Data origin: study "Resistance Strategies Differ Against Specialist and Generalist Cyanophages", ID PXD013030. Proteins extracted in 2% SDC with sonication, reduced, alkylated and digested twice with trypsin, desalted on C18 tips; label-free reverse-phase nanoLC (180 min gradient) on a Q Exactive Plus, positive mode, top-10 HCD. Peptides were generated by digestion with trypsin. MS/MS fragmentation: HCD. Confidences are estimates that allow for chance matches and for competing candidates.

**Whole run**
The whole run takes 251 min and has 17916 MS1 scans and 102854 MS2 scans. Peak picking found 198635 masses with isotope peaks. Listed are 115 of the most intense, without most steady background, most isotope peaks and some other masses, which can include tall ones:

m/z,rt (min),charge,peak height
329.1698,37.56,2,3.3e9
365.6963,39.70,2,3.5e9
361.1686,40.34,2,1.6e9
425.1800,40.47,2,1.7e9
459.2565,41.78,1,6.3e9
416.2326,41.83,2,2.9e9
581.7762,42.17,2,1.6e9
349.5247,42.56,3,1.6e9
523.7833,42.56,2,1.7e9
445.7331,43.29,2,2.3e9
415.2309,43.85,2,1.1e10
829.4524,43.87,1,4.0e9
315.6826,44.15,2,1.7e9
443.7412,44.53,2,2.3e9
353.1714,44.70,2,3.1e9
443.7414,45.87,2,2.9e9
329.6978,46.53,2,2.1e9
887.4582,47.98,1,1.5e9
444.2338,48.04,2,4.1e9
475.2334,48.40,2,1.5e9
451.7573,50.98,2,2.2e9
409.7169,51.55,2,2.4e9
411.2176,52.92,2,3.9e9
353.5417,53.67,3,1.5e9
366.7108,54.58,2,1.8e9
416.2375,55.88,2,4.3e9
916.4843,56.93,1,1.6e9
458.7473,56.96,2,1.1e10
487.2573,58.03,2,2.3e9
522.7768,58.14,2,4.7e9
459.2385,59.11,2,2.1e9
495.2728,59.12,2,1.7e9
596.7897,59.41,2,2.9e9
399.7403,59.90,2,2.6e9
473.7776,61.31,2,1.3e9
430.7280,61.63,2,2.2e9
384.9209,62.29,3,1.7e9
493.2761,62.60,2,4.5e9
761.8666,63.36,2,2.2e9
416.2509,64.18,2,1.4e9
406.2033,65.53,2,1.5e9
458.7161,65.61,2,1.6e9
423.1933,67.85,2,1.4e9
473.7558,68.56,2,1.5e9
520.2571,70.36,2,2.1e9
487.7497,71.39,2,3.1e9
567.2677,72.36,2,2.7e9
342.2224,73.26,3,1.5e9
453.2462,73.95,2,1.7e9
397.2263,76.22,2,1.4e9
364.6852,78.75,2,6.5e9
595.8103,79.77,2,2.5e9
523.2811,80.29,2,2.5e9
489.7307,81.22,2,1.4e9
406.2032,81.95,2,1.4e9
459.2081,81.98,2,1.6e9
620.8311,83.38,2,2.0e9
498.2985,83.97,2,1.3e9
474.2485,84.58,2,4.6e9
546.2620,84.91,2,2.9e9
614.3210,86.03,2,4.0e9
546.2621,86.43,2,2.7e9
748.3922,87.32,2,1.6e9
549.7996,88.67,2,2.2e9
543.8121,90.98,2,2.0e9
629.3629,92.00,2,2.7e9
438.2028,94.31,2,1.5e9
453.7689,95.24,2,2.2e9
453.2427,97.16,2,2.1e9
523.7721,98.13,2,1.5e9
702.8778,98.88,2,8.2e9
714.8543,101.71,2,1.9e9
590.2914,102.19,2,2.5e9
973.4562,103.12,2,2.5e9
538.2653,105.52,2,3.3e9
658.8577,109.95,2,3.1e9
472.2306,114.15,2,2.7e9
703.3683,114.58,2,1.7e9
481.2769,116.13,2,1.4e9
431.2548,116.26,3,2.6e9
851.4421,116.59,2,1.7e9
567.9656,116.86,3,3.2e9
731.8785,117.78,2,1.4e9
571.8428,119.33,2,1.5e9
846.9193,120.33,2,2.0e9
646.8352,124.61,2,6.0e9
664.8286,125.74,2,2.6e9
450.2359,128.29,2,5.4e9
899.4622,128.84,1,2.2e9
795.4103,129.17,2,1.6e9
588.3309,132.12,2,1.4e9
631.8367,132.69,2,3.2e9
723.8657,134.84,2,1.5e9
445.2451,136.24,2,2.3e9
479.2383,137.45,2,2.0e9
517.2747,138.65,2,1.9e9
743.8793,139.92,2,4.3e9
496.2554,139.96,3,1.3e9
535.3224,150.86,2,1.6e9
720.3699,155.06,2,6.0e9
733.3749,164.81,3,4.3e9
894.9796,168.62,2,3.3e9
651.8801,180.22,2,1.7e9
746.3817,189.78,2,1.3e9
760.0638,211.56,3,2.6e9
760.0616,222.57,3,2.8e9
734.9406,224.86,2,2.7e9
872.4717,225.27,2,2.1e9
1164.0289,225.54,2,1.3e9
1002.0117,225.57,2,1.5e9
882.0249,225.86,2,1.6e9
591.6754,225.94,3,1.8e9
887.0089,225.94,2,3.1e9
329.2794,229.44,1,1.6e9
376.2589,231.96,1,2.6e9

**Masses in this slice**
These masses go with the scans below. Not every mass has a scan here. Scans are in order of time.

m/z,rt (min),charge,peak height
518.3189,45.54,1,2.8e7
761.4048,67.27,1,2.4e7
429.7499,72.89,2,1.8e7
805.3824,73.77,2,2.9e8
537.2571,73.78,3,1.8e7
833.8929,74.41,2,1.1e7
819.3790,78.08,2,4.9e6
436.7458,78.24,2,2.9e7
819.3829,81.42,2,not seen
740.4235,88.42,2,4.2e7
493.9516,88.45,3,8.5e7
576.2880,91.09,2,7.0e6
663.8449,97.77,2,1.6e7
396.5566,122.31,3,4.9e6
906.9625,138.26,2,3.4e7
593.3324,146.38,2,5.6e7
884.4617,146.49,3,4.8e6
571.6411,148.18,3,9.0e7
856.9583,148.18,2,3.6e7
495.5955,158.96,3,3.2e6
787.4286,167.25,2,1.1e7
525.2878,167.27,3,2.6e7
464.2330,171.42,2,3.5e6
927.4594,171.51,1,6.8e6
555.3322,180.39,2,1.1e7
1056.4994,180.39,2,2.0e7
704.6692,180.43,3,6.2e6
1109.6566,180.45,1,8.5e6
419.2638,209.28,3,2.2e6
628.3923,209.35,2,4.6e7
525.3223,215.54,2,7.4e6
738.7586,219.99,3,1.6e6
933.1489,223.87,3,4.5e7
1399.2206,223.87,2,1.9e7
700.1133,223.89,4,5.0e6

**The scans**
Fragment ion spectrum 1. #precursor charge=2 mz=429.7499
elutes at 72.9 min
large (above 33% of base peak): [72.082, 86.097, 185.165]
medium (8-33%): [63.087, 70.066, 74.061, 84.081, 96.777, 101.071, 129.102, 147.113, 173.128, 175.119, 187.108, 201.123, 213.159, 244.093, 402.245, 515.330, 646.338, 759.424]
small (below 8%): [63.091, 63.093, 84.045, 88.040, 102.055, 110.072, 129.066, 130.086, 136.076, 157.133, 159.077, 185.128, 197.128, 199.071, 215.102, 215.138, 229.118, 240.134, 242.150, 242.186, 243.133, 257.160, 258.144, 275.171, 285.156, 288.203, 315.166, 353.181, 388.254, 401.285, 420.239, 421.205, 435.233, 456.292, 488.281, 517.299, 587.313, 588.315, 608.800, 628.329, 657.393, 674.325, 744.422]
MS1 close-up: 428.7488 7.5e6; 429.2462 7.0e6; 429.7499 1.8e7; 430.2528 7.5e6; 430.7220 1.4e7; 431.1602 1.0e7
Peak labels: {"147.113": "y1 +K", "275.171": "y2 +Q", "388.254": "y3 +L", "517.299": "y4 +E", "646.338": "y5 +E", "759.424": "y6 +L", "213.159": "b2 +VL", "129.102": "y1-H2O", "130.086": "y1-NH3", "257.160": "y2-H2O", "258.144": "y2-NH3", "628.329": "y5-H2O", "315.166": "y5-NH3^2+", "185.165": "a2", "215.138": "internal LE-CO", "242.150": "internal LQ", "243.133": "internal LE", "72.082": "Imm-V", "84.045": "Imm-E-H2O", "84.081": "Imm-K-NH3", "86.097": "Imm-L/I", "101.071": "Imm-Q", "102.055": "Imm-E"}
Top hit: VLEELQK
Confidence: 85%
Other candidates: VIEELQK (confidence 10%)

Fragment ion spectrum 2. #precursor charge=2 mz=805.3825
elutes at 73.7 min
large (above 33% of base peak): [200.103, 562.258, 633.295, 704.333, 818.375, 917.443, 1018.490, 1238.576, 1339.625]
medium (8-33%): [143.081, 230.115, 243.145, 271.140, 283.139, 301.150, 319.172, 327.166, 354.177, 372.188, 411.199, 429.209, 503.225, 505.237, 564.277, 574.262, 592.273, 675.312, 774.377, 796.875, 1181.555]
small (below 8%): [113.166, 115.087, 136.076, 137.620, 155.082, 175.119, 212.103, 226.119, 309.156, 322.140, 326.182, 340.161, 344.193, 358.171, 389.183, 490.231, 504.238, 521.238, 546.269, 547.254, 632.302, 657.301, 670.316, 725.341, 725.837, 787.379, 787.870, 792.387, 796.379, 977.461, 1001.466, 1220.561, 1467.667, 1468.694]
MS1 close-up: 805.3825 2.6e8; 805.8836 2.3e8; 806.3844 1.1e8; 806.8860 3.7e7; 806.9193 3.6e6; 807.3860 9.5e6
Peak labels: {"175.119": "y1 +R", "319.172": "y3 +GS", "505.237": "y5 +GE", "562.258": "y6 +G", "633.295": "y7 +A", "704.333": "y8 +A", "818.375": "y9 +N", "917.443": "y10 +V", "1018.490": "y11 +T", "1181.555": "y12 +Y", "1238.576": "y13 +G", "1339.625": "y14 +T", "670.316": "y14^2+", "143.081": "b2 +AA", "200.103": "b3 +G", "271.140": "b4 +A", "372.188": "b5 +T", "429.209": "b6 +G", "592.273": "b7 +Y", "792.387": "b9 +TV", "977.461": "b11 +NA", "1001.466": "y11-NH3", "1220.561": "y13-H2O", "725.341": "y16-H2O^2+", "725.837": "y16-NH3^2+", "354.177": "b5-H2O", "411.199": "b6-H2O", "574.262": "b7-H2O", "675.312": "b8-H2O", "774.377": "b9-H2O", "115.087": "a2", "243.145": "a4", "344.193": "a5", "564.277": "a7", "796.379": "parent-H2O^2+", "796.875": "parent-NH3^2+", "212.103": "internal GAT-H2O", "230.115": "internal GAT", "301.150": "internal AGAT", "322.140": "internal TGY", "136.076": "Imm-Y"}
Top hit: AAGATGYTVNAAGGEGSR
Confidence: 99%

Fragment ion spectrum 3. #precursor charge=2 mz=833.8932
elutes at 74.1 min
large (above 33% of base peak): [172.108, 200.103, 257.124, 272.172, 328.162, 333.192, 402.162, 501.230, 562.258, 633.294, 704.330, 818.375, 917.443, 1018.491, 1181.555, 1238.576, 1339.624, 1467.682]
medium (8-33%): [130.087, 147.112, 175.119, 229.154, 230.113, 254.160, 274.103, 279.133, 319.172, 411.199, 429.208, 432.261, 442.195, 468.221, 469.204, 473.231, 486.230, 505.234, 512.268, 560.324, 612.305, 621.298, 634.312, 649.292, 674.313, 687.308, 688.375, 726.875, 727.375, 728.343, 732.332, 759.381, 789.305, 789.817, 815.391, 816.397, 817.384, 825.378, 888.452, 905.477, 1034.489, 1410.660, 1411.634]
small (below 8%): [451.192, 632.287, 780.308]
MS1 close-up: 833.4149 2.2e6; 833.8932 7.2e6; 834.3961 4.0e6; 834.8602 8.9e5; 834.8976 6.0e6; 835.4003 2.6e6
Against scan 2, the neutral mass is about 57.02 Da heavier. Recurring here: scan 2's y7, y8, y9, y10, y11, y12, y13 and y14. Shifted by that mass: scan 2's b2 to 200.103, b3 to 257.124, b4 to 328.162, b5 to 429.208, b6 to 486.230.
Peak labels: {"175.119": "y1 +R", "319.172": "y3 +GS", "505.234": "y5 +GE", "562.258": "y6 +G", "633.294": "y7 +A", "704.330": "y8 +A", "818.375": "y9 +N", "917.443": "y10 +V", "1018.491": "y11 +T", "1181.555": "y12 +Y", "1238.576": "y13 +G", "1339.624": "y14 +T", "1410.660": "y15 +A", "1467.682": "y16 +G", "200.103": "b2 +[Carbamidomethyl]-AA", "257.124": "b3 +G", "328.162": "b4 +A", "429.208": "b5 +T", "486.230": "b6 +G", "649.292": "b7 +Y", "1034.489": "b11", "687.308": "y8-NH3", "411.199": "b5-H2O", "468.221": "b6-H2O", "732.332": "b8-H2O", "172.108": "a2", "621.298": "a7", "825.378": "parent-NH3^2+", "230.113": "internal GAT", "274.103": "internal EGS"}
Top hit: [Carbamidomethyl]-AAGATGYTVNAAGGEGSR
Confidence: 65%

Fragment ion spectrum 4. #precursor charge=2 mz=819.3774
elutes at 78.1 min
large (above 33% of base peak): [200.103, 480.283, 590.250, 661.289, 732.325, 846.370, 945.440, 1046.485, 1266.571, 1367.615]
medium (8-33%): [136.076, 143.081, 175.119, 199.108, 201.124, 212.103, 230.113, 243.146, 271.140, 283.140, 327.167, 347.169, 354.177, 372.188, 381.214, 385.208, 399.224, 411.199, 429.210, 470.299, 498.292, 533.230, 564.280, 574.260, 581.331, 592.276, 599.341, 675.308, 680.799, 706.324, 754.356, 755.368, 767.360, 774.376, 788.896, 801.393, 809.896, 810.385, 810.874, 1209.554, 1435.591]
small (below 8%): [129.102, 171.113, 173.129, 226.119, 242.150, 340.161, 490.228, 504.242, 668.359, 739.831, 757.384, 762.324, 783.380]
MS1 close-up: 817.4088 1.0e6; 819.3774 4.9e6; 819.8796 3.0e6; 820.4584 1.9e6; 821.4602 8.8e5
Compared with scan 2, the neutral mass is about 27.99 Da heavier. Recurring here: scan 2's b2, b3, b4, b5, b6, b7 and y1. Shifted by that mass: that scan's y3 to 347.169, y5 to 533.230, y6 to 590.250, y7 to 661.289, y8 to 732.325.
Peak labels: {"175.119": "y1 +R", "347.169": "y3 +GS[Formyl]", "533.230": "y5 +GE", "590.250": "y6 +G", "661.289": "y7 +A", "732.325": "y8 +A", "846.370": "y9 +N", "945.440": "y10 +V", "1046.485": "y11 +T", "1209.554": "y12 +Y", "1266.571": "y13 +G", "1367.615": "y14 +T", "143.081": "b2 +AA", "200.103": "b3 +G", "271.140": "b4 +A", "372.188": "b5 +T", "429.210": "b6 +G", "592.276": "b7 +Y", "739.831": "y16-NH3^2+", "354.177": "b5-H2O", "411.199": "b6-H2O", "574.260": "b7-H2O", "675.308": "b8-H2O", "774.376": "b9-H2O", "243.146": "a4", "564.280": "a7", "810.874": "parent-NH3^2+", "173.129": "internal TV-CO", "201.124": "internal TV", "212.103": "internal GAT-H2O", "230.113": "internal GAT", "136.076": "Imm-Y"}
Top hit: AAGATGYTVNAAGGEGS[Formyl]R
Confidence: 90%

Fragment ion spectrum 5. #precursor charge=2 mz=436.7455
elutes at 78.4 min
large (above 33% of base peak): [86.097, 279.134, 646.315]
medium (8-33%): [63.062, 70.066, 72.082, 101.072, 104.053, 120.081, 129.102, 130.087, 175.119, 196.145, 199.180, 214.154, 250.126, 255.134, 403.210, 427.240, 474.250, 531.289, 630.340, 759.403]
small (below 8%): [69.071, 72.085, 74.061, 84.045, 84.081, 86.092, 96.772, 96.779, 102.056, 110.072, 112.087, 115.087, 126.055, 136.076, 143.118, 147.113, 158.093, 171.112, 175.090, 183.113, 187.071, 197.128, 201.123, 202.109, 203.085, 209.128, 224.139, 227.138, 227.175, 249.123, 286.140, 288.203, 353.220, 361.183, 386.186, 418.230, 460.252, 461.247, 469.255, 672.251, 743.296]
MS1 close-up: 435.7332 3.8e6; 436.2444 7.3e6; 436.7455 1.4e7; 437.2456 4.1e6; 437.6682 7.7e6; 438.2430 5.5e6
Peak labels: {"175.119": "y1 +R", "361.183": "y3 +AD", "460.252": "y4 +V", "531.289": "y5 +A", "646.315": "y6 +D", "759.403": "y7 +L", "227.175": "b2 +IL", "158.093": "y1-NH3", "199.180": "a2", "286.140": "internal DAV", "72.082": "Imm-V", "86.097": "Imm-L/I", "112.087": "Imm-R-NH3"}
Top hit: ILDAVADR
Confidence: 90%

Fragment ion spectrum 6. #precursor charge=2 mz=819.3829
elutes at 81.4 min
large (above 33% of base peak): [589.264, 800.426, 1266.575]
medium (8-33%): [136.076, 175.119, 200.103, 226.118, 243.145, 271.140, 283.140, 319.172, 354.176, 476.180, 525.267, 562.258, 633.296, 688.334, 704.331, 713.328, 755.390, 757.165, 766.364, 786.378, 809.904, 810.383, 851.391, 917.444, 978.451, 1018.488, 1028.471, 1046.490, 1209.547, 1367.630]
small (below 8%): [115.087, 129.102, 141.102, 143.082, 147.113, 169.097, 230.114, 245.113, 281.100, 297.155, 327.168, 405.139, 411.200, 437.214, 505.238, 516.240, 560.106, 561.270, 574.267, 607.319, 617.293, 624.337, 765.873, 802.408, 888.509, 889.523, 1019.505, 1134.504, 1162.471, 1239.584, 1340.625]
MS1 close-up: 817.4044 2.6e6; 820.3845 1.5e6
Same precursor as scan 4, but 3 min later. A modification may sit on another residue here, which would move the fragments between the two sites. The peaks in common include that scan's b2, b3, b4, y1, y11, y12, y13 and y14.
Peak labels: {"175.119": "y1 +R", "319.172": "y3 +GS", "505.238": "y5 +GE", "562.258": "y6 +G", "633.296": "y7 +A", "704.331": "y8 +A", "917.444": "y10 +VN", "1046.490": "y11 +T[Formyl]", "1209.547": "y12 +Y", "1266.575": "y13 +G", "1367.630": "y14 +T", "143.082": "b2 +AA", "200.103": "b3 +G", "271.140": "b4 +A", "1028.471": "y11-H2O", "354.176": "b5-H2O", "411.200": "b6-H2O", "574.267": "b7-H2O", "115.087": "a2", "243.145": "a4", "230.114": "internal GAT", "136.076": "Imm-Y"}
Top hit: AAGATGYT[Formyl]VNAAGGEGSR
Confidence: 90%

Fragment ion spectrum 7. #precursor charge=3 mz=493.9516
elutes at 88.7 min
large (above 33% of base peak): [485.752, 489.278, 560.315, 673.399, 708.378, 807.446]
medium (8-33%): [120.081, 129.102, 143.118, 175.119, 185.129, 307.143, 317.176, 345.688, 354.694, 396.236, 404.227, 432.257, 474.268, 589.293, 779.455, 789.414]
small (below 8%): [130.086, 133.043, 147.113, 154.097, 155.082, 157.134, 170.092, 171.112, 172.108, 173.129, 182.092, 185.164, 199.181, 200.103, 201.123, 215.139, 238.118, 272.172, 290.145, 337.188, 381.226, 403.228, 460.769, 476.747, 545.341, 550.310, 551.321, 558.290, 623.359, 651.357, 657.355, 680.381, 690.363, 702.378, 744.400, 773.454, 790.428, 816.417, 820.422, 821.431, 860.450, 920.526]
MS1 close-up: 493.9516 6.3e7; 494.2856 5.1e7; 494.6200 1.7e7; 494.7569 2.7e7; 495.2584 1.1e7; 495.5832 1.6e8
Peak labels: {"175.119": "y1 +R", "432.257": "y4 +GSI", "489.278": "y5 +G", "560.315": "y6 +A", "673.399": "y7 +I", "396.236": "b4", "550.310": "b6 +PG", "651.357": "b7 +T", "708.378": "b8 +G", "354.694": "b8^2+", "807.446": "b9 +V", "404.227": "b9^2+", "920.526": "b10 +I", "460.769": "b10^2+", "154.097": "b3-H2O^2+", "317.176": "b7-H2O^2+", "690.363": "b8-H2O", "345.688": "b8-H2O^2+", "790.428": "b9-NH3", "623.359": "a7", "680.381": "a8", "779.455": "a9", "155.082": "internal PG", "157.134": "internal IA-CO", "173.129": "internal SI-CO", "185.129": "internal IA", "201.123": "internal SI", "337.188": "internal PAAP"}
Top hit: RPAAPGTGVIAGGSIR
Confidence: 99%

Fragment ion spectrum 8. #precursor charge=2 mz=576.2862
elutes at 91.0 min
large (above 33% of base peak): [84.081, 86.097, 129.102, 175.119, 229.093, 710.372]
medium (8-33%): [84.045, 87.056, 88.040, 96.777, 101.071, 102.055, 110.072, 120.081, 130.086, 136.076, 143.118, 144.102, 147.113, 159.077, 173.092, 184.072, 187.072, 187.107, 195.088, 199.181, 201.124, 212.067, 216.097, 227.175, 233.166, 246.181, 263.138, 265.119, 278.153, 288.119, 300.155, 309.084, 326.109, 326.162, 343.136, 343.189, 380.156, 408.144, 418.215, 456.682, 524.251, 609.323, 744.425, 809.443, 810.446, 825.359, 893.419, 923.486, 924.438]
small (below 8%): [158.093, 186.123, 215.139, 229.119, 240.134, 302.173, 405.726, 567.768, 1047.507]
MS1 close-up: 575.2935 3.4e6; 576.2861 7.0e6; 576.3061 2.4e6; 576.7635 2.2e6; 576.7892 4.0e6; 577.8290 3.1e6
Peak labels: {"147.113": "y1 +K", "246.181": "y2 +V", "609.323": "y5 +SFE", "710.372": "y6 +T", "809.443": "y7 +V", "923.486": "y8 +N", "229.093": "b2 +NN", "343.136": "b3 +N", "129.102": "y1-H2O", "130.086": "y1-NH3", "212.067": "b2-NH3", "326.109": "b3-NH3", "87.056": "a1", "84.045": "Imm-E-H2O", "84.081": "Imm-K-NH3", "102.055": "Imm-E", "120.081": "Imm-F"}
Top hit: NNNVTSFEVK
Confidence: 99%

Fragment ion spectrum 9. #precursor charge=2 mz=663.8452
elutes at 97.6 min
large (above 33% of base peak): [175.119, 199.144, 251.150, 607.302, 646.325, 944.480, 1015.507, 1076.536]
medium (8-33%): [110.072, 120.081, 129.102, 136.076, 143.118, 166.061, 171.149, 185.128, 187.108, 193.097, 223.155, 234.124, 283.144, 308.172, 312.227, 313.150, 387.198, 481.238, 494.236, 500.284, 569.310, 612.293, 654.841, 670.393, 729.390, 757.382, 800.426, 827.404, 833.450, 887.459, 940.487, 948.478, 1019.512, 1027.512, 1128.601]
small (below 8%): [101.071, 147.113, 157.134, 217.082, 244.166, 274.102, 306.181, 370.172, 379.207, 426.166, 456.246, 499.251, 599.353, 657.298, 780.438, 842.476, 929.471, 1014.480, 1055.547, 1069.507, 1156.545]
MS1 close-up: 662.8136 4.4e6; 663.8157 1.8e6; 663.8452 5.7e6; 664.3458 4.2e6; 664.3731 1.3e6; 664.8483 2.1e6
Peak labels: {"175.119": "y1 +R", "387.198": "y3 +PD", "500.284": "y4 +I", "599.353": "y5 +V", "670.393": "y6 +A", "833.450": "y7 +Y", "948.478": "y8 +D", "1019.512": "y9 +A", "1076.536": "y10 +G", "607.302": "y11^2+ +H", "251.150": "b2 +LH", "308.172": "b3 +G", "379.207": "b4 +A", "494.236": "b5 +D", "657.298": "b6 +Y", "827.404": "b8 +AV", "940.487": "b9 +I", "370.172": "y3-NH3", "223.155": "a2", "654.841": "parent-H2O^2+", "110.072": "Imm-H", "136.076": "Imm-Y"}
Top hit: LHGADYAVIPDR
Confidence: 99%

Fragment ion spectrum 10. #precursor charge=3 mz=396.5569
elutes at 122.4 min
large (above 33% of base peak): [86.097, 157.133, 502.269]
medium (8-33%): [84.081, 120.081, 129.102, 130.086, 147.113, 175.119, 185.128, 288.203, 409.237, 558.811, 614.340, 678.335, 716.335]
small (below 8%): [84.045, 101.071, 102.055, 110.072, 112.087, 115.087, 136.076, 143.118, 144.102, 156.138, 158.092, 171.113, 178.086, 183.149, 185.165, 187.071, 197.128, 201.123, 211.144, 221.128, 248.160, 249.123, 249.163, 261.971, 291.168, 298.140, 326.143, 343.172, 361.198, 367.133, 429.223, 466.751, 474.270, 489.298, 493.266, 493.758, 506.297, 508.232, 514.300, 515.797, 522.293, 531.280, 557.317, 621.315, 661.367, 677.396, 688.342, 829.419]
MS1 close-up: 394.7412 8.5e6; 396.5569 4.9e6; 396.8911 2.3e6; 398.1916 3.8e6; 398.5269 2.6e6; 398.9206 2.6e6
Peak labels: {"175.119": "y1 +R", "288.203": "y2 +L", "514.300": "y4 +PE", "661.367": "y5 +F", "409.237": "y6^2+ +R", "466.751": "y7^2+ +D", "502.269": "y8^2+ +A", "558.811": "y9^2+ +L", "185.128": "b2 +AL", "158.092": "y1-NH3", "493.266": "y8-H2O^2+", "493.758": "y8-NH3^2+", "157.133": "a2", "187.071": "internal AD", "343.172": "internal ADR", "84.045": "Imm-E-H2O", "86.097": "Imm-L/I", "102.055": "Imm-E", "112.087": "Imm-R-NH3", "120.081": "Imm-F"}
Top hit: ALADRFPELR
Confidence: 99%

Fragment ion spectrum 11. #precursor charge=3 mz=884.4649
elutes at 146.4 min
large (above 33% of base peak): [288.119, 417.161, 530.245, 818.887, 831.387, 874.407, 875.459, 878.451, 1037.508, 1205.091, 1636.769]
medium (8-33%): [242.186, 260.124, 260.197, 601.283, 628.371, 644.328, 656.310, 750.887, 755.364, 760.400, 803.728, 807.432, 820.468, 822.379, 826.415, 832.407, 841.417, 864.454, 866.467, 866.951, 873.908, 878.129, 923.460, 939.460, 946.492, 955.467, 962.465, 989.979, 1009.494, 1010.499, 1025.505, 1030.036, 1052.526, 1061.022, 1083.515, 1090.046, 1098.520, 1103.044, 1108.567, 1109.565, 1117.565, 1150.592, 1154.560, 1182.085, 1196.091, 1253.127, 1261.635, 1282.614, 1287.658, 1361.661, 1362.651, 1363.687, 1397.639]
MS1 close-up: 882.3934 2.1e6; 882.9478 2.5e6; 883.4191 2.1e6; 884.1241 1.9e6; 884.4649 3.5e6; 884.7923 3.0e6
Peak labels: {"260.197": "y2 +LK", "760.400": "y6", "923.460": "y7 +Y", "1037.508": "y8 +N", "1150.592": "y9 +L", "1287.658": "y10 +H", "644.328": "y10^2+", "962.465": "y15^2+", "1090.046": "y18^2+ +GVV", "1154.560": "y19^2+ +E", "1205.091": "y20^2+ +T", "803.728": "y20^3+", "1261.635": "y21^2+ +I", "242.186": "b2 +KI", "628.371": "b6", "750.887": "b13^2+", "807.432": "b14^2+ +L", "864.454": "b15^2+ +N", "1103.044": "b19^2+", "1196.091": "b20^2+ +W", "1052.526": "y17-H2O^2+", "1253.127": "y21-NH3^2+", "878.129": "parent-H2O^3+", "878.451": "parent-NH3^3+", "288.119": "internal TEG"}
Top hit: KITEGVVKDEYTHLNYGQEWLK at M+1
Confidence: 90%

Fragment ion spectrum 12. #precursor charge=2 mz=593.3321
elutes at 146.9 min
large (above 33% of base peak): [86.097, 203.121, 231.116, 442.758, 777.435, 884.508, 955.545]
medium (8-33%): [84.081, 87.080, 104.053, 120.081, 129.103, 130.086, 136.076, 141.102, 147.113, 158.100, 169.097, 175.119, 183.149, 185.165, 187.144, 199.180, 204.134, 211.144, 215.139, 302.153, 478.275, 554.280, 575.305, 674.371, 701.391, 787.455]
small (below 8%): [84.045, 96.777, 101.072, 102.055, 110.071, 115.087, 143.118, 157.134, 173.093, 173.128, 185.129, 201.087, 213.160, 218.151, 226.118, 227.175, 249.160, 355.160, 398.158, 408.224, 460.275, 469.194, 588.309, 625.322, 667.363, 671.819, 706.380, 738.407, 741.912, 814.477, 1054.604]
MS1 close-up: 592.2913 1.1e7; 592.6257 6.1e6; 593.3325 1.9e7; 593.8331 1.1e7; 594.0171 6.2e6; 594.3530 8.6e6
Peak labels: {"147.113": "y1 +K", "218.151": "y2 +A", "460.275": "y4 +EI", "575.305": "y5 +D", "674.371": "y6 +V", "787.455": "y7 +I", "884.508": "y8 +P", "442.758": "y8^2+", "955.545": "y9 +A", "478.275": "y9^2+", "1054.604": "y10 +V", "231.116": "b2 +MV", "302.153": "b3 +A", "129.103": "y1-H2O", "130.086": "y1-NH3", "203.121": "a2", "141.102": "internal AP-CO", "157.134": "internal IA-CO", "169.097": "internal AP", "183.149": "internal PI-CO", "185.129": "internal IA", "185.165": "internal IV-CO", "211.144": "internal PI", "213.160": "internal IV", "554.280": "internal PIVDE", "667.363": "internal PIVDEI", "84.045": "Imm-E-H2O", "84.081": "Imm-K-NH3", "86.097": "Imm-L/I", "102.055": "Imm-E", "104.053": "Imm-M"}
Top hit: MVAPIVDEIAK
Confidence: 99%

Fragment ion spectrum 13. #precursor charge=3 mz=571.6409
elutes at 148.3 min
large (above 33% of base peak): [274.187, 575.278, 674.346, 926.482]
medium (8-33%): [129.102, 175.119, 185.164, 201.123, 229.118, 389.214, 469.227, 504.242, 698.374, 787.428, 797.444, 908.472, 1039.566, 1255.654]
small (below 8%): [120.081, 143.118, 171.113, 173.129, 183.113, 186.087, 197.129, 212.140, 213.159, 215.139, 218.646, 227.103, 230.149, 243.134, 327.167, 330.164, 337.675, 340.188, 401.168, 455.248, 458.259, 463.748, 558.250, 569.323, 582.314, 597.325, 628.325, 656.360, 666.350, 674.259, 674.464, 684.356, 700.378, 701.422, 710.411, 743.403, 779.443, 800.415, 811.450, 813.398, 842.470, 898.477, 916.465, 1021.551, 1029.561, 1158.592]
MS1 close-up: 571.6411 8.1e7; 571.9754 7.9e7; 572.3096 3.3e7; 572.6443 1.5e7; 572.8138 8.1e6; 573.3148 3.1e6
Peak labels: {"175.119": "y1 +R", "274.187": "y2 +V", "389.214": "y3 +D", "504.242": "y4 +D", "575.278": "y5 +A", "674.346": "y6 +V", "337.675": "y6^2+", "787.428": "y7 +I", "916.465": "y8 +E", "1029.561": "y9 +L", "1158.592": "y10 +E", "1255.654": "y11 +P", "628.325": "y11^2+", "800.415": "y14^2+ +DTK", "229.118": "b2 +ID", "330.164": "b3 +T", "458.259": "b4 +K", "684.356": "b6 +PE", "797.444": "b7 +L", "926.482": "b8 +E", "463.748": "b8^2+", "1039.566": "b9 +I", "558.250": "y5-NH3", "666.350": "b6-H2O", "908.472": "b8-H2O", "1021.551": "b9-H2O", "201.123": "a2", "656.360": "a6", "143.118": "internal VA-CO", "171.113": "internal VA", "185.164": "internal IV-CO", "212.140": "internal TK-H2O", "213.159": "internal IV", "215.139": "internal EL-CO", "227.103": "internal PE", "230.149": "internal TK", "243.134": "internal EL", "340.188": "internal PEL", "401.168": "internal VADD", "469.227": "internal PELE", "582.314": "internal PELEI"}
Top hit: IDTKPELEIVADDVR
Confidence: 99%

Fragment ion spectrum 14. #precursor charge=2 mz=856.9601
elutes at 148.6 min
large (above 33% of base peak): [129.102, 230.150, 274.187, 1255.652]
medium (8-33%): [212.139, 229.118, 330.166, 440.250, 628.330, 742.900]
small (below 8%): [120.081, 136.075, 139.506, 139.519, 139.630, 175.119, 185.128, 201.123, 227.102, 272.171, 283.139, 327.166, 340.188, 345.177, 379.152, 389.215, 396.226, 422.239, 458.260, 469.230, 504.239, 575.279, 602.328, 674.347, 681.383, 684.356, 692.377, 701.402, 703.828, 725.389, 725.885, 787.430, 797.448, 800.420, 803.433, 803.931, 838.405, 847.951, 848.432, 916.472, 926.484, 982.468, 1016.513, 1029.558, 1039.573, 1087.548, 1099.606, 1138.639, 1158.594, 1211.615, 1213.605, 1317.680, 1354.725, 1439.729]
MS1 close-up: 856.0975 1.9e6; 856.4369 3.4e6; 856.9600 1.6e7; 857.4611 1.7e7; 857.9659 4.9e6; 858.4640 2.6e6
The same neutral mass as scan 13, in a different charge state and at about the same time. The peaks in common include that scan's y6, y7, y8, y9, y10, y11, y11^2+ and y14^2+.
Peak labels: {"175.119": "y1 +R", "274.187": "y2 +V", "389.215": "y3 +D", "504.239": "y4 +D", "575.279": "y5 +A", "674.347": "y6 +V", "787.430": "y7 +I", "916.472": "y8 +E", "1029.558": "y9 +L", "1158.594": "y10 +E", "1255.652": "y11 +P", "628.330": "y11^2+", "692.377": "y12^2+ +K", "742.900": "y13^2+ +T", "800.420": "y14^2+ +D", "229.118": "b2 +ID", "330.166": "b3 +T", "458.260": "b4 +K", "684.356": "b6 +PE", "926.484": "b8 +LE", "1039.573": "b9 +I", "1138.639": "b10 +V", "1439.729": "b13 +ADD", "440.250": "b4-H2O", "201.123": "a2", "847.951": "parent-H2O^2+", "212.139": "internal TK-H2O", "227.102": "internal PE", "230.150": "internal TK", "327.166": "internal DTK-H2O", "340.188": "internal PEL", "345.177": "internal DTK", "469.230": "internal PELE", "681.383": "internal PELEIV"}
Top hit: IDTKPELEIVADDVR
Confidence: 99%

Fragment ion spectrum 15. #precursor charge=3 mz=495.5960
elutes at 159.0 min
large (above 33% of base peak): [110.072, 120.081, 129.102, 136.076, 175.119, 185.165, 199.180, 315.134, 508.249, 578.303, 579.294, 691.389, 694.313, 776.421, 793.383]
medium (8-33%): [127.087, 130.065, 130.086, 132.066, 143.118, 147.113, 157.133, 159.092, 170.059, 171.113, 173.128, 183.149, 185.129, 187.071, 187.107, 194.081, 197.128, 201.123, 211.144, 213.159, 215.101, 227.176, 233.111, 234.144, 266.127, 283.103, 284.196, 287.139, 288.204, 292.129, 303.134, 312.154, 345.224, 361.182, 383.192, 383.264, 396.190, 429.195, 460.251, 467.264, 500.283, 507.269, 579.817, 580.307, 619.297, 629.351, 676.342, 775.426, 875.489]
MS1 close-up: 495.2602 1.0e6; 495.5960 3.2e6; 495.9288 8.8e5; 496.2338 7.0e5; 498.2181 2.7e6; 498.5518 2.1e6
Peak labels: {"175.119": "y1 +R", "361.182": "y3 +AD", "508.249": "y4 +F", "793.383": "y7 +ADV", "266.127": "b2 +HQ", "507.269": "b5 +AGL", "578.303": "b6 +A", "691.389": "b7 +L", "110.072": "Imm-H", "120.081": "Imm-F"}
Top hit: HQAGLALADVFADR at M+1
Confidence: 99%

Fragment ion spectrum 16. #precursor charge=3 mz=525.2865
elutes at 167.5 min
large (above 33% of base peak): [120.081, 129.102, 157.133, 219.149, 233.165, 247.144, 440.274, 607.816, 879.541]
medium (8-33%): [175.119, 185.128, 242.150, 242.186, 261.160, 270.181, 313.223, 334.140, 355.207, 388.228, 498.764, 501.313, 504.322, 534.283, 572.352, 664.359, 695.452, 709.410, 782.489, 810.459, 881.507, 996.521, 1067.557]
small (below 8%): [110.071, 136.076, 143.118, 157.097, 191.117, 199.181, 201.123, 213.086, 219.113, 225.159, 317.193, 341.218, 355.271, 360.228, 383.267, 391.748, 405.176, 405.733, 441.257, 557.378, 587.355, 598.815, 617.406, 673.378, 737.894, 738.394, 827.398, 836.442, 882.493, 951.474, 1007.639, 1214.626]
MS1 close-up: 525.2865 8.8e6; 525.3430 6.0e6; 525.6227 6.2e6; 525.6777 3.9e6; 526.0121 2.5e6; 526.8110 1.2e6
Peak labels: {"175.119": "y1 +R", "317.193": "y3 +AA", "388.228": "y4 +A", "501.313": "y5 +I", "572.352": "y6 +A", "709.410": "y7 +H", "355.207": "y7^2+", "810.459": "y8 +T", "405.733": "y8^2+", "996.521": "y10 +DA", "498.764": "y10^2+", "1067.557": "y11 +A", "534.283": "y11^2+", "1214.626": "y12 +F", "607.816": "y12^2+", "664.359": "y13^2+ +I", "737.894": "y14^2+ +F", "247.144": "b2 +VF", "360.228": "b3 +I", "598.815": "y12-H2O^2+", "219.149": "a2", "157.133": "internal AI-CO", "185.128": "internal AI", "191.117": "internal FA-CO", "219.113": "internal FA", "233.165": "internal FI-CO", "261.160": "internal FI", "334.140": "internal FAD", "405.176": "internal FADA", "110.071": "Imm-H", "120.081": "Imm-F", "738.394": "y14^2+ isotope"}
Top hit: VFIFADATHAIAAAR
Confidence: 99%

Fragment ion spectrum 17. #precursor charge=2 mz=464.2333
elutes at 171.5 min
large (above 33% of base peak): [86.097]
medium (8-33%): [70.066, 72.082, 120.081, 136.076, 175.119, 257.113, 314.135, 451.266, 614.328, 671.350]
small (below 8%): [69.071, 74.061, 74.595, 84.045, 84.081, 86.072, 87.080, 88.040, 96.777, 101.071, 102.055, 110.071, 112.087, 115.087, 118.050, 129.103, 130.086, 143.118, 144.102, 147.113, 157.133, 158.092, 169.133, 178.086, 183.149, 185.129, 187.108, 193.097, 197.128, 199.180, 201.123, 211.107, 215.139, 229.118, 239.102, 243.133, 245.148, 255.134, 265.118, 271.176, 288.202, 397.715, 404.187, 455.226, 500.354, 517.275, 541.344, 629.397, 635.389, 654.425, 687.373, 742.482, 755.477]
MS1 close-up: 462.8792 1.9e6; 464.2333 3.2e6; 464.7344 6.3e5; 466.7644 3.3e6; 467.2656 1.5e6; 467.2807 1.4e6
Peak labels: {"175.119": "y1 +R", "288.202": "y2 +L", "451.266": "y3 +Y", "614.328": "y4 +Y", "671.350": "y5 +G", "257.113": "b2 +[Acetyl]-DV", "314.135": "b3 +G", "158.092": "y1-NH3", "271.176": "y2-NH3", "239.102": "b2-H2O", "229.118": "a2", "455.226": "parent-H2O^2+", "72.082": "Imm-V", "86.097": "Imm-L/I", "88.040": "Imm-D", "112.087": "Imm-R-NH3", "136.076": "Imm-Y"}
Top hit: [Acetyl]-DVGYYLR
Confidence: 85%

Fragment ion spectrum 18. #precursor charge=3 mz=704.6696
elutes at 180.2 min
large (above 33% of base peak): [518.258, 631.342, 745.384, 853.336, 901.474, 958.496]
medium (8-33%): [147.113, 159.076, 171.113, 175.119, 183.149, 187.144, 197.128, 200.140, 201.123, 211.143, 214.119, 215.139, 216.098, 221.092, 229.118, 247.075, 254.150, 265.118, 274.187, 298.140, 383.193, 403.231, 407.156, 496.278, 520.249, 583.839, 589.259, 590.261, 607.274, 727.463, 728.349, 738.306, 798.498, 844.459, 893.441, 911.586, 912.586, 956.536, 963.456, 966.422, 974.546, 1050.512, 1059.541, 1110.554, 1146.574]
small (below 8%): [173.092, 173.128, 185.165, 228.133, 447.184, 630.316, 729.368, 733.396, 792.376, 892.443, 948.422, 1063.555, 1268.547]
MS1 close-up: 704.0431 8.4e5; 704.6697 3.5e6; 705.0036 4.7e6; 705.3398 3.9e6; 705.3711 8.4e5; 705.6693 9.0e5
Peak labels: {"175.119": "y1 +R", "274.187": "y2 +V", "403.231": "y3 +E", "518.258": "y4 +D", "631.342": "y5 +L", "745.384": "y6 +N", "844.459": "y7 +V", "901.474": "y8 +G", "958.496": "y9 +G", "1059.541": "y10 +T", "1146.574": "y11 +S", "221.092": "b2 +YG", "407.156": "b4 +AD", "607.274": "b6 +TV", "738.306": "b7 +M", "853.336": "b8 +D", "966.422": "b9 +L", "1268.547": "b13", "589.259": "b6-H2O", "948.422": "b9-H2O", "159.076": "internal TG", "173.128": "internal TV-CO", "200.140": "internal NL-CO", "201.123": "internal TV", "214.119": "internal VN", "216.098": "internal TGG", "228.133": "internal NL", "229.118": "internal DL", "247.075": "internal MD"}
Top hit: YGADTVMDLSTGGVNLDEVR
Confidence: 99%

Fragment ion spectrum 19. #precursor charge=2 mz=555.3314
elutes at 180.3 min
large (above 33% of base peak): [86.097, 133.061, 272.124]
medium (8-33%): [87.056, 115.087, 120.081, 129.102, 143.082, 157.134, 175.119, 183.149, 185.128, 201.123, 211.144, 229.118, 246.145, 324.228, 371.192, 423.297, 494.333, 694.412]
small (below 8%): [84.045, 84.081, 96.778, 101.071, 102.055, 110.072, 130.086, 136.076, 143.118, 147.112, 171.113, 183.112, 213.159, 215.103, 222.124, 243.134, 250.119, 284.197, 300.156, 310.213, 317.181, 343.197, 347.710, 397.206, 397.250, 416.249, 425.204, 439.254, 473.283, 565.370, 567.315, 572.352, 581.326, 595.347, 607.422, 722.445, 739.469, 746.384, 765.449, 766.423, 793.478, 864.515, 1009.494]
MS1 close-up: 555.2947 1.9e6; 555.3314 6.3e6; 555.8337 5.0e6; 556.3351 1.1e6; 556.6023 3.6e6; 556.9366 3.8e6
Peak labels: {"133.061": "y1 +N", "246.145": "y2 +I", "317.181": "y3 +A", "416.249": "y4 +V", "739.469": "y7 +PII", "143.082": "b2 +AA", "272.124": "b3 +E", "371.192": "b4 +V", "581.326": "b6 +PI", "694.412": "b7 +I", "793.478": "b8 +V", "864.515": "b9 +A", "229.118": "y2-NH3", "300.156": "y3-NH3", "722.445": "y7-NH3", "115.087": "a2", "343.197": "a4", "143.118": "internal VA-CO", "157.134": "internal AI-CO", "171.113": "internal VA", "183.149": "internal PI-CO", "185.128": "internal AI", "211.144": "internal PI", "213.159": "internal IV", "284.197": "internal IVA", "310.213": "internal VPI", "324.228": "internal PII", "397.206": "internal AEVP", "423.297": "internal VPII", "439.254": "internal EVPI", "494.333": "internal PIIVA", "84.045": "Imm-E-H2O", "86.097": "Imm-L/I", "87.056": "Imm-N", "102.055": "Imm-E"}
Top hit: AAEVPIIVAIN
Confidence: 99%

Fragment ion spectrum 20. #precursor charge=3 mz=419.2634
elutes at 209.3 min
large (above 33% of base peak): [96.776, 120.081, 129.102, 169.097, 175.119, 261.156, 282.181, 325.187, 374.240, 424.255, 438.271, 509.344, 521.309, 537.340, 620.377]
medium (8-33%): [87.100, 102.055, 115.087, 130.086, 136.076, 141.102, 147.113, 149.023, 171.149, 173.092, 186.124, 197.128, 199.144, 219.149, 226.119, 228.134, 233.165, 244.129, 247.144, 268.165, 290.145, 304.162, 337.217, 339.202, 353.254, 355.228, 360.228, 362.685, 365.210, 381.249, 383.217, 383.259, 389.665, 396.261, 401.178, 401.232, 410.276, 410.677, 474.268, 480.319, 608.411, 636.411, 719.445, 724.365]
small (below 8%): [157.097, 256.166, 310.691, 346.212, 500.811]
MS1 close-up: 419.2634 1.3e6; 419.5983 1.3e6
Peak labels: {"147.113": "y1 +K", "261.156": "y2 +N", "374.240": "y3 +L", "521.309": "y4 +F", "620.377": "y5 +V", "310.691": "y5^2+", "719.445": "y6 +V", "360.228": "y6^2+", "500.811": "y9^2+ +PAL", "157.097": "b2 +VG", "256.166": "b3 +V", "424.255": "b5 +PA", "537.340": "b6 +L", "636.411": "b7 +V", "130.086": "y1-NH3", "244.129": "y2-NH3", "129.102": "a2", "396.261": "a5", "509.344": "a6", "608.411": "a7", "141.102": "internal PA-CO", "169.097": "internal PA", "171.149": "internal VV-CO", "197.128": "internal VP", "199.144": "internal VV", "219.149": "internal VF-CO", "228.134": "internal LN", "247.144": "internal VF", "268.165": "internal VPA", "282.181": "internal PAL", "325.187": "internal GVPA", "346.212": "internal VVF", "381.249": "internal VPAL", "474.268": "internal VFLN", "480.319": "internal PALVV", "120.081": "Imm-F"}
Top hit: VGVPALVVFLNK
Confidence: 99%

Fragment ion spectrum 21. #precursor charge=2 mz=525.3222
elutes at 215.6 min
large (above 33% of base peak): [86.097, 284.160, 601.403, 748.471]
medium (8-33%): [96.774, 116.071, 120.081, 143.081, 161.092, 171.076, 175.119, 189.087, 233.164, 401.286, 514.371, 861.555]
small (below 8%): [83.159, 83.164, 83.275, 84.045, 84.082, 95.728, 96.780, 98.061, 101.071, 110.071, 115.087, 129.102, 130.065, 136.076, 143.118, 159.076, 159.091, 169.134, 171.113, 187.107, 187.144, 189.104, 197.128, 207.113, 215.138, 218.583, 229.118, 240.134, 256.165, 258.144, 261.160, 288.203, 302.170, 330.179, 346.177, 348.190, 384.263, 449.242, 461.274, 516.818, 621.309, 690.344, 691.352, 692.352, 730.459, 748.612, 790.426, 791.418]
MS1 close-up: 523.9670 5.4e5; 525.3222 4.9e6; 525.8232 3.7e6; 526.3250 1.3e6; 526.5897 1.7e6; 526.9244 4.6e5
Peak labels: {"175.119": "y1 +R", "288.203": "y2 +L", "401.286": "y3 +L", "514.371": "y4 +L", "601.403": "y5 +S", "748.471": "y6 +F", "861.555": "y7 +L", "189.087": "b2 +ST", "302.170": "b3 +L", "449.242": "b4 +F", "384.263": "y3-NH3", "730.459": "y6-H2O", "171.076": "b2-H2O", "284.160": "b3-H2O", "161.092": "a2", "187.144": "internal TL-CO", "197.128": "internal TL-H2O", "215.138": "internal TL", "233.164": "internal LF-CO", "261.160": "internal LF", "330.179": "internal LFS-H2O", "348.190": "internal LFS", "461.274": "internal LFSL", "86.097": "Imm-L/I", "120.081": "Imm-F"}
Top hit: STLFSLLLR
Confidence: 99%

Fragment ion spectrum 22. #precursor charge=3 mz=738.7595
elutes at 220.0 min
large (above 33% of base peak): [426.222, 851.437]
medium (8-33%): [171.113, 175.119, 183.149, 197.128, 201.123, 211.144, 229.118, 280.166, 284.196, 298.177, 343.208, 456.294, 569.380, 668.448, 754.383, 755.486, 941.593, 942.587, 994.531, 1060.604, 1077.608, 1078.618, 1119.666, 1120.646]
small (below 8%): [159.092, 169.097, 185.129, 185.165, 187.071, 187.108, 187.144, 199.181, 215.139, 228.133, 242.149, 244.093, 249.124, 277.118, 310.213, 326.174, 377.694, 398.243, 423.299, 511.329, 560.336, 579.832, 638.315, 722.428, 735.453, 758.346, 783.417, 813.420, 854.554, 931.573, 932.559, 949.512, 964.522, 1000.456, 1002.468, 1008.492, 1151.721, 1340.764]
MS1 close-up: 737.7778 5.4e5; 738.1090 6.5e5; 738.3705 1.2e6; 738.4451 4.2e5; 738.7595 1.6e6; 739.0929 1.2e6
Peak labels: none
Top hit: unassigned

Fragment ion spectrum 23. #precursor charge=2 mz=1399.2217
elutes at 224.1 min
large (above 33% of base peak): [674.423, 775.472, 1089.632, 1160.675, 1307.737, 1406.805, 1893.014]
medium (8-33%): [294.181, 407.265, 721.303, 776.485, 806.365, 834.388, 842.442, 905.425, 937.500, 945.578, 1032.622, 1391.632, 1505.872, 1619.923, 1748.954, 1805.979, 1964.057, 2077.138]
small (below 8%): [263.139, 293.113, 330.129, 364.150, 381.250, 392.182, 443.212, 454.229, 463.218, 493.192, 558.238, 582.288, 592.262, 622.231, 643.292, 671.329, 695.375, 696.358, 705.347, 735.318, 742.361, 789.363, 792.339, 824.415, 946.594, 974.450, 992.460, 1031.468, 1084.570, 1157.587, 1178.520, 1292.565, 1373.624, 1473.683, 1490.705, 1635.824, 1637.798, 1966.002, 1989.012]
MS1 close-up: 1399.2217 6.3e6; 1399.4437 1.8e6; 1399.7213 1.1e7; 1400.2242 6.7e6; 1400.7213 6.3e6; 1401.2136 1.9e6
Peak labels: {"294.181": "y2 +FK", "407.265": "y3 +L", "674.423": "y6 +PGL", "775.472": "y7 +T", "945.578": "y9 +GI", "1089.632": "y11 +GS", "1160.675": "y12 +A", "1307.737": "y13 +F", "1406.805": "y14 +V", "1505.872": "y15 +V", "1619.923": "y16 +N", "1748.954": "y17 +E", "1805.979": "y18 +G", "1893.014": "y19 +S", "1964.057": "y20 +A", "2077.138": "y21 +L", "263.139": "b2 +VY", "392.182": "b3 +E", "463.218": "b4 +A", "592.262": "b5 +E", "721.303": "b6 +E", "834.388": "b7 +L", "905.425": "b8 +A", "992.460": "b9 +S", "1178.520": "b11 +GE", "1292.565": "b12 +N", "1391.632": "b13 +V", "1490.705": "b14 +V", "974.450": "b9-H2O", "1031.468": "b10-H2O", "1373.624": "b13-H2O", "1473.683": "b14-NH3", "293.113": "internal YE", "330.129": "internal EAE", "364.150": "internal YEA", "381.250": "internal PGLL", "443.212": "internal AEEL", "493.192": "internal YEAE"}
Top hit: VYEAEELASGENVVFAGSGITPGLLFK
Confidence: 99%

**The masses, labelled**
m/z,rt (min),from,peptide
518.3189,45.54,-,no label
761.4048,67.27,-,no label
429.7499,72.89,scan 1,VLEELQK
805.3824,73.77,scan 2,AAGATGYTVNAAGGEGSR
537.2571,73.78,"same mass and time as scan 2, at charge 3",AAGATGYTVNAAGGEGSR
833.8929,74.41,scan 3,[Carbamidomethyl]-AAGATGYTVNAAGGEGSR (uncertain)
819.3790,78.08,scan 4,AAGATGYTVNAAGGEGS[Formyl]R
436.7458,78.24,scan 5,ILDAVADR
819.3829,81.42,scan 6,AAGATGYT[Formyl]VNAAGGEGSR
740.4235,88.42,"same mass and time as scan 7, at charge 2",RPAAPGTGVIAGGSIR
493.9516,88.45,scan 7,RPAAPGTGVIAGGSIR
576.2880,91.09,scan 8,NNNVTSFEVK
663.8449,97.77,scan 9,LHGADYAVIPDR
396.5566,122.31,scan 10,ALADRFPELR
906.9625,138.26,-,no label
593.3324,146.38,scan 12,MVAPIVDEIAK
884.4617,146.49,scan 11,KITEGVVKDEYTHLNYGQEWLK at M+1
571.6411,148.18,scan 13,IDTKPELEIVADDVR
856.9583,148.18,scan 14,IDTKPELEIVADDVR
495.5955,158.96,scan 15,HQAGLALADVFADR at M+1
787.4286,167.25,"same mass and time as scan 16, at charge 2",VFIFADATHAIAAAR
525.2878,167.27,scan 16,VFIFADATHAIAAAR
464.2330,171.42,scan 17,[Acetyl]-DVGYYLR
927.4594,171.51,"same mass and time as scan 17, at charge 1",[Acetyl]-DVGYYLR
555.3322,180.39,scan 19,AAEVPIIVAIN
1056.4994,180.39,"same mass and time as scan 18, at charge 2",YGADTVMDLSTGGVNLDEVR
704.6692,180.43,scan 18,YGADTVMDLSTGGVNLDEVR
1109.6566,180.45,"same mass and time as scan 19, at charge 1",AAEVPIIVAIN
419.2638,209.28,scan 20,VGVPALVVFLNK
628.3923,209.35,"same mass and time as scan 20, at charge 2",VGVPALVVFLNK
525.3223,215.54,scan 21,STLFSLLLR
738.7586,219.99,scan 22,no label
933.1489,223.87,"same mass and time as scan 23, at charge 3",VYEAEELASGENVVFAGSGITPGLLFK
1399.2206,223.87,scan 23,VYEAEELASGENVVFAGSGITPGLLFK
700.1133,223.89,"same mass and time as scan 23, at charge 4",VYEAEELASGENVVFAGSGITPGLLFK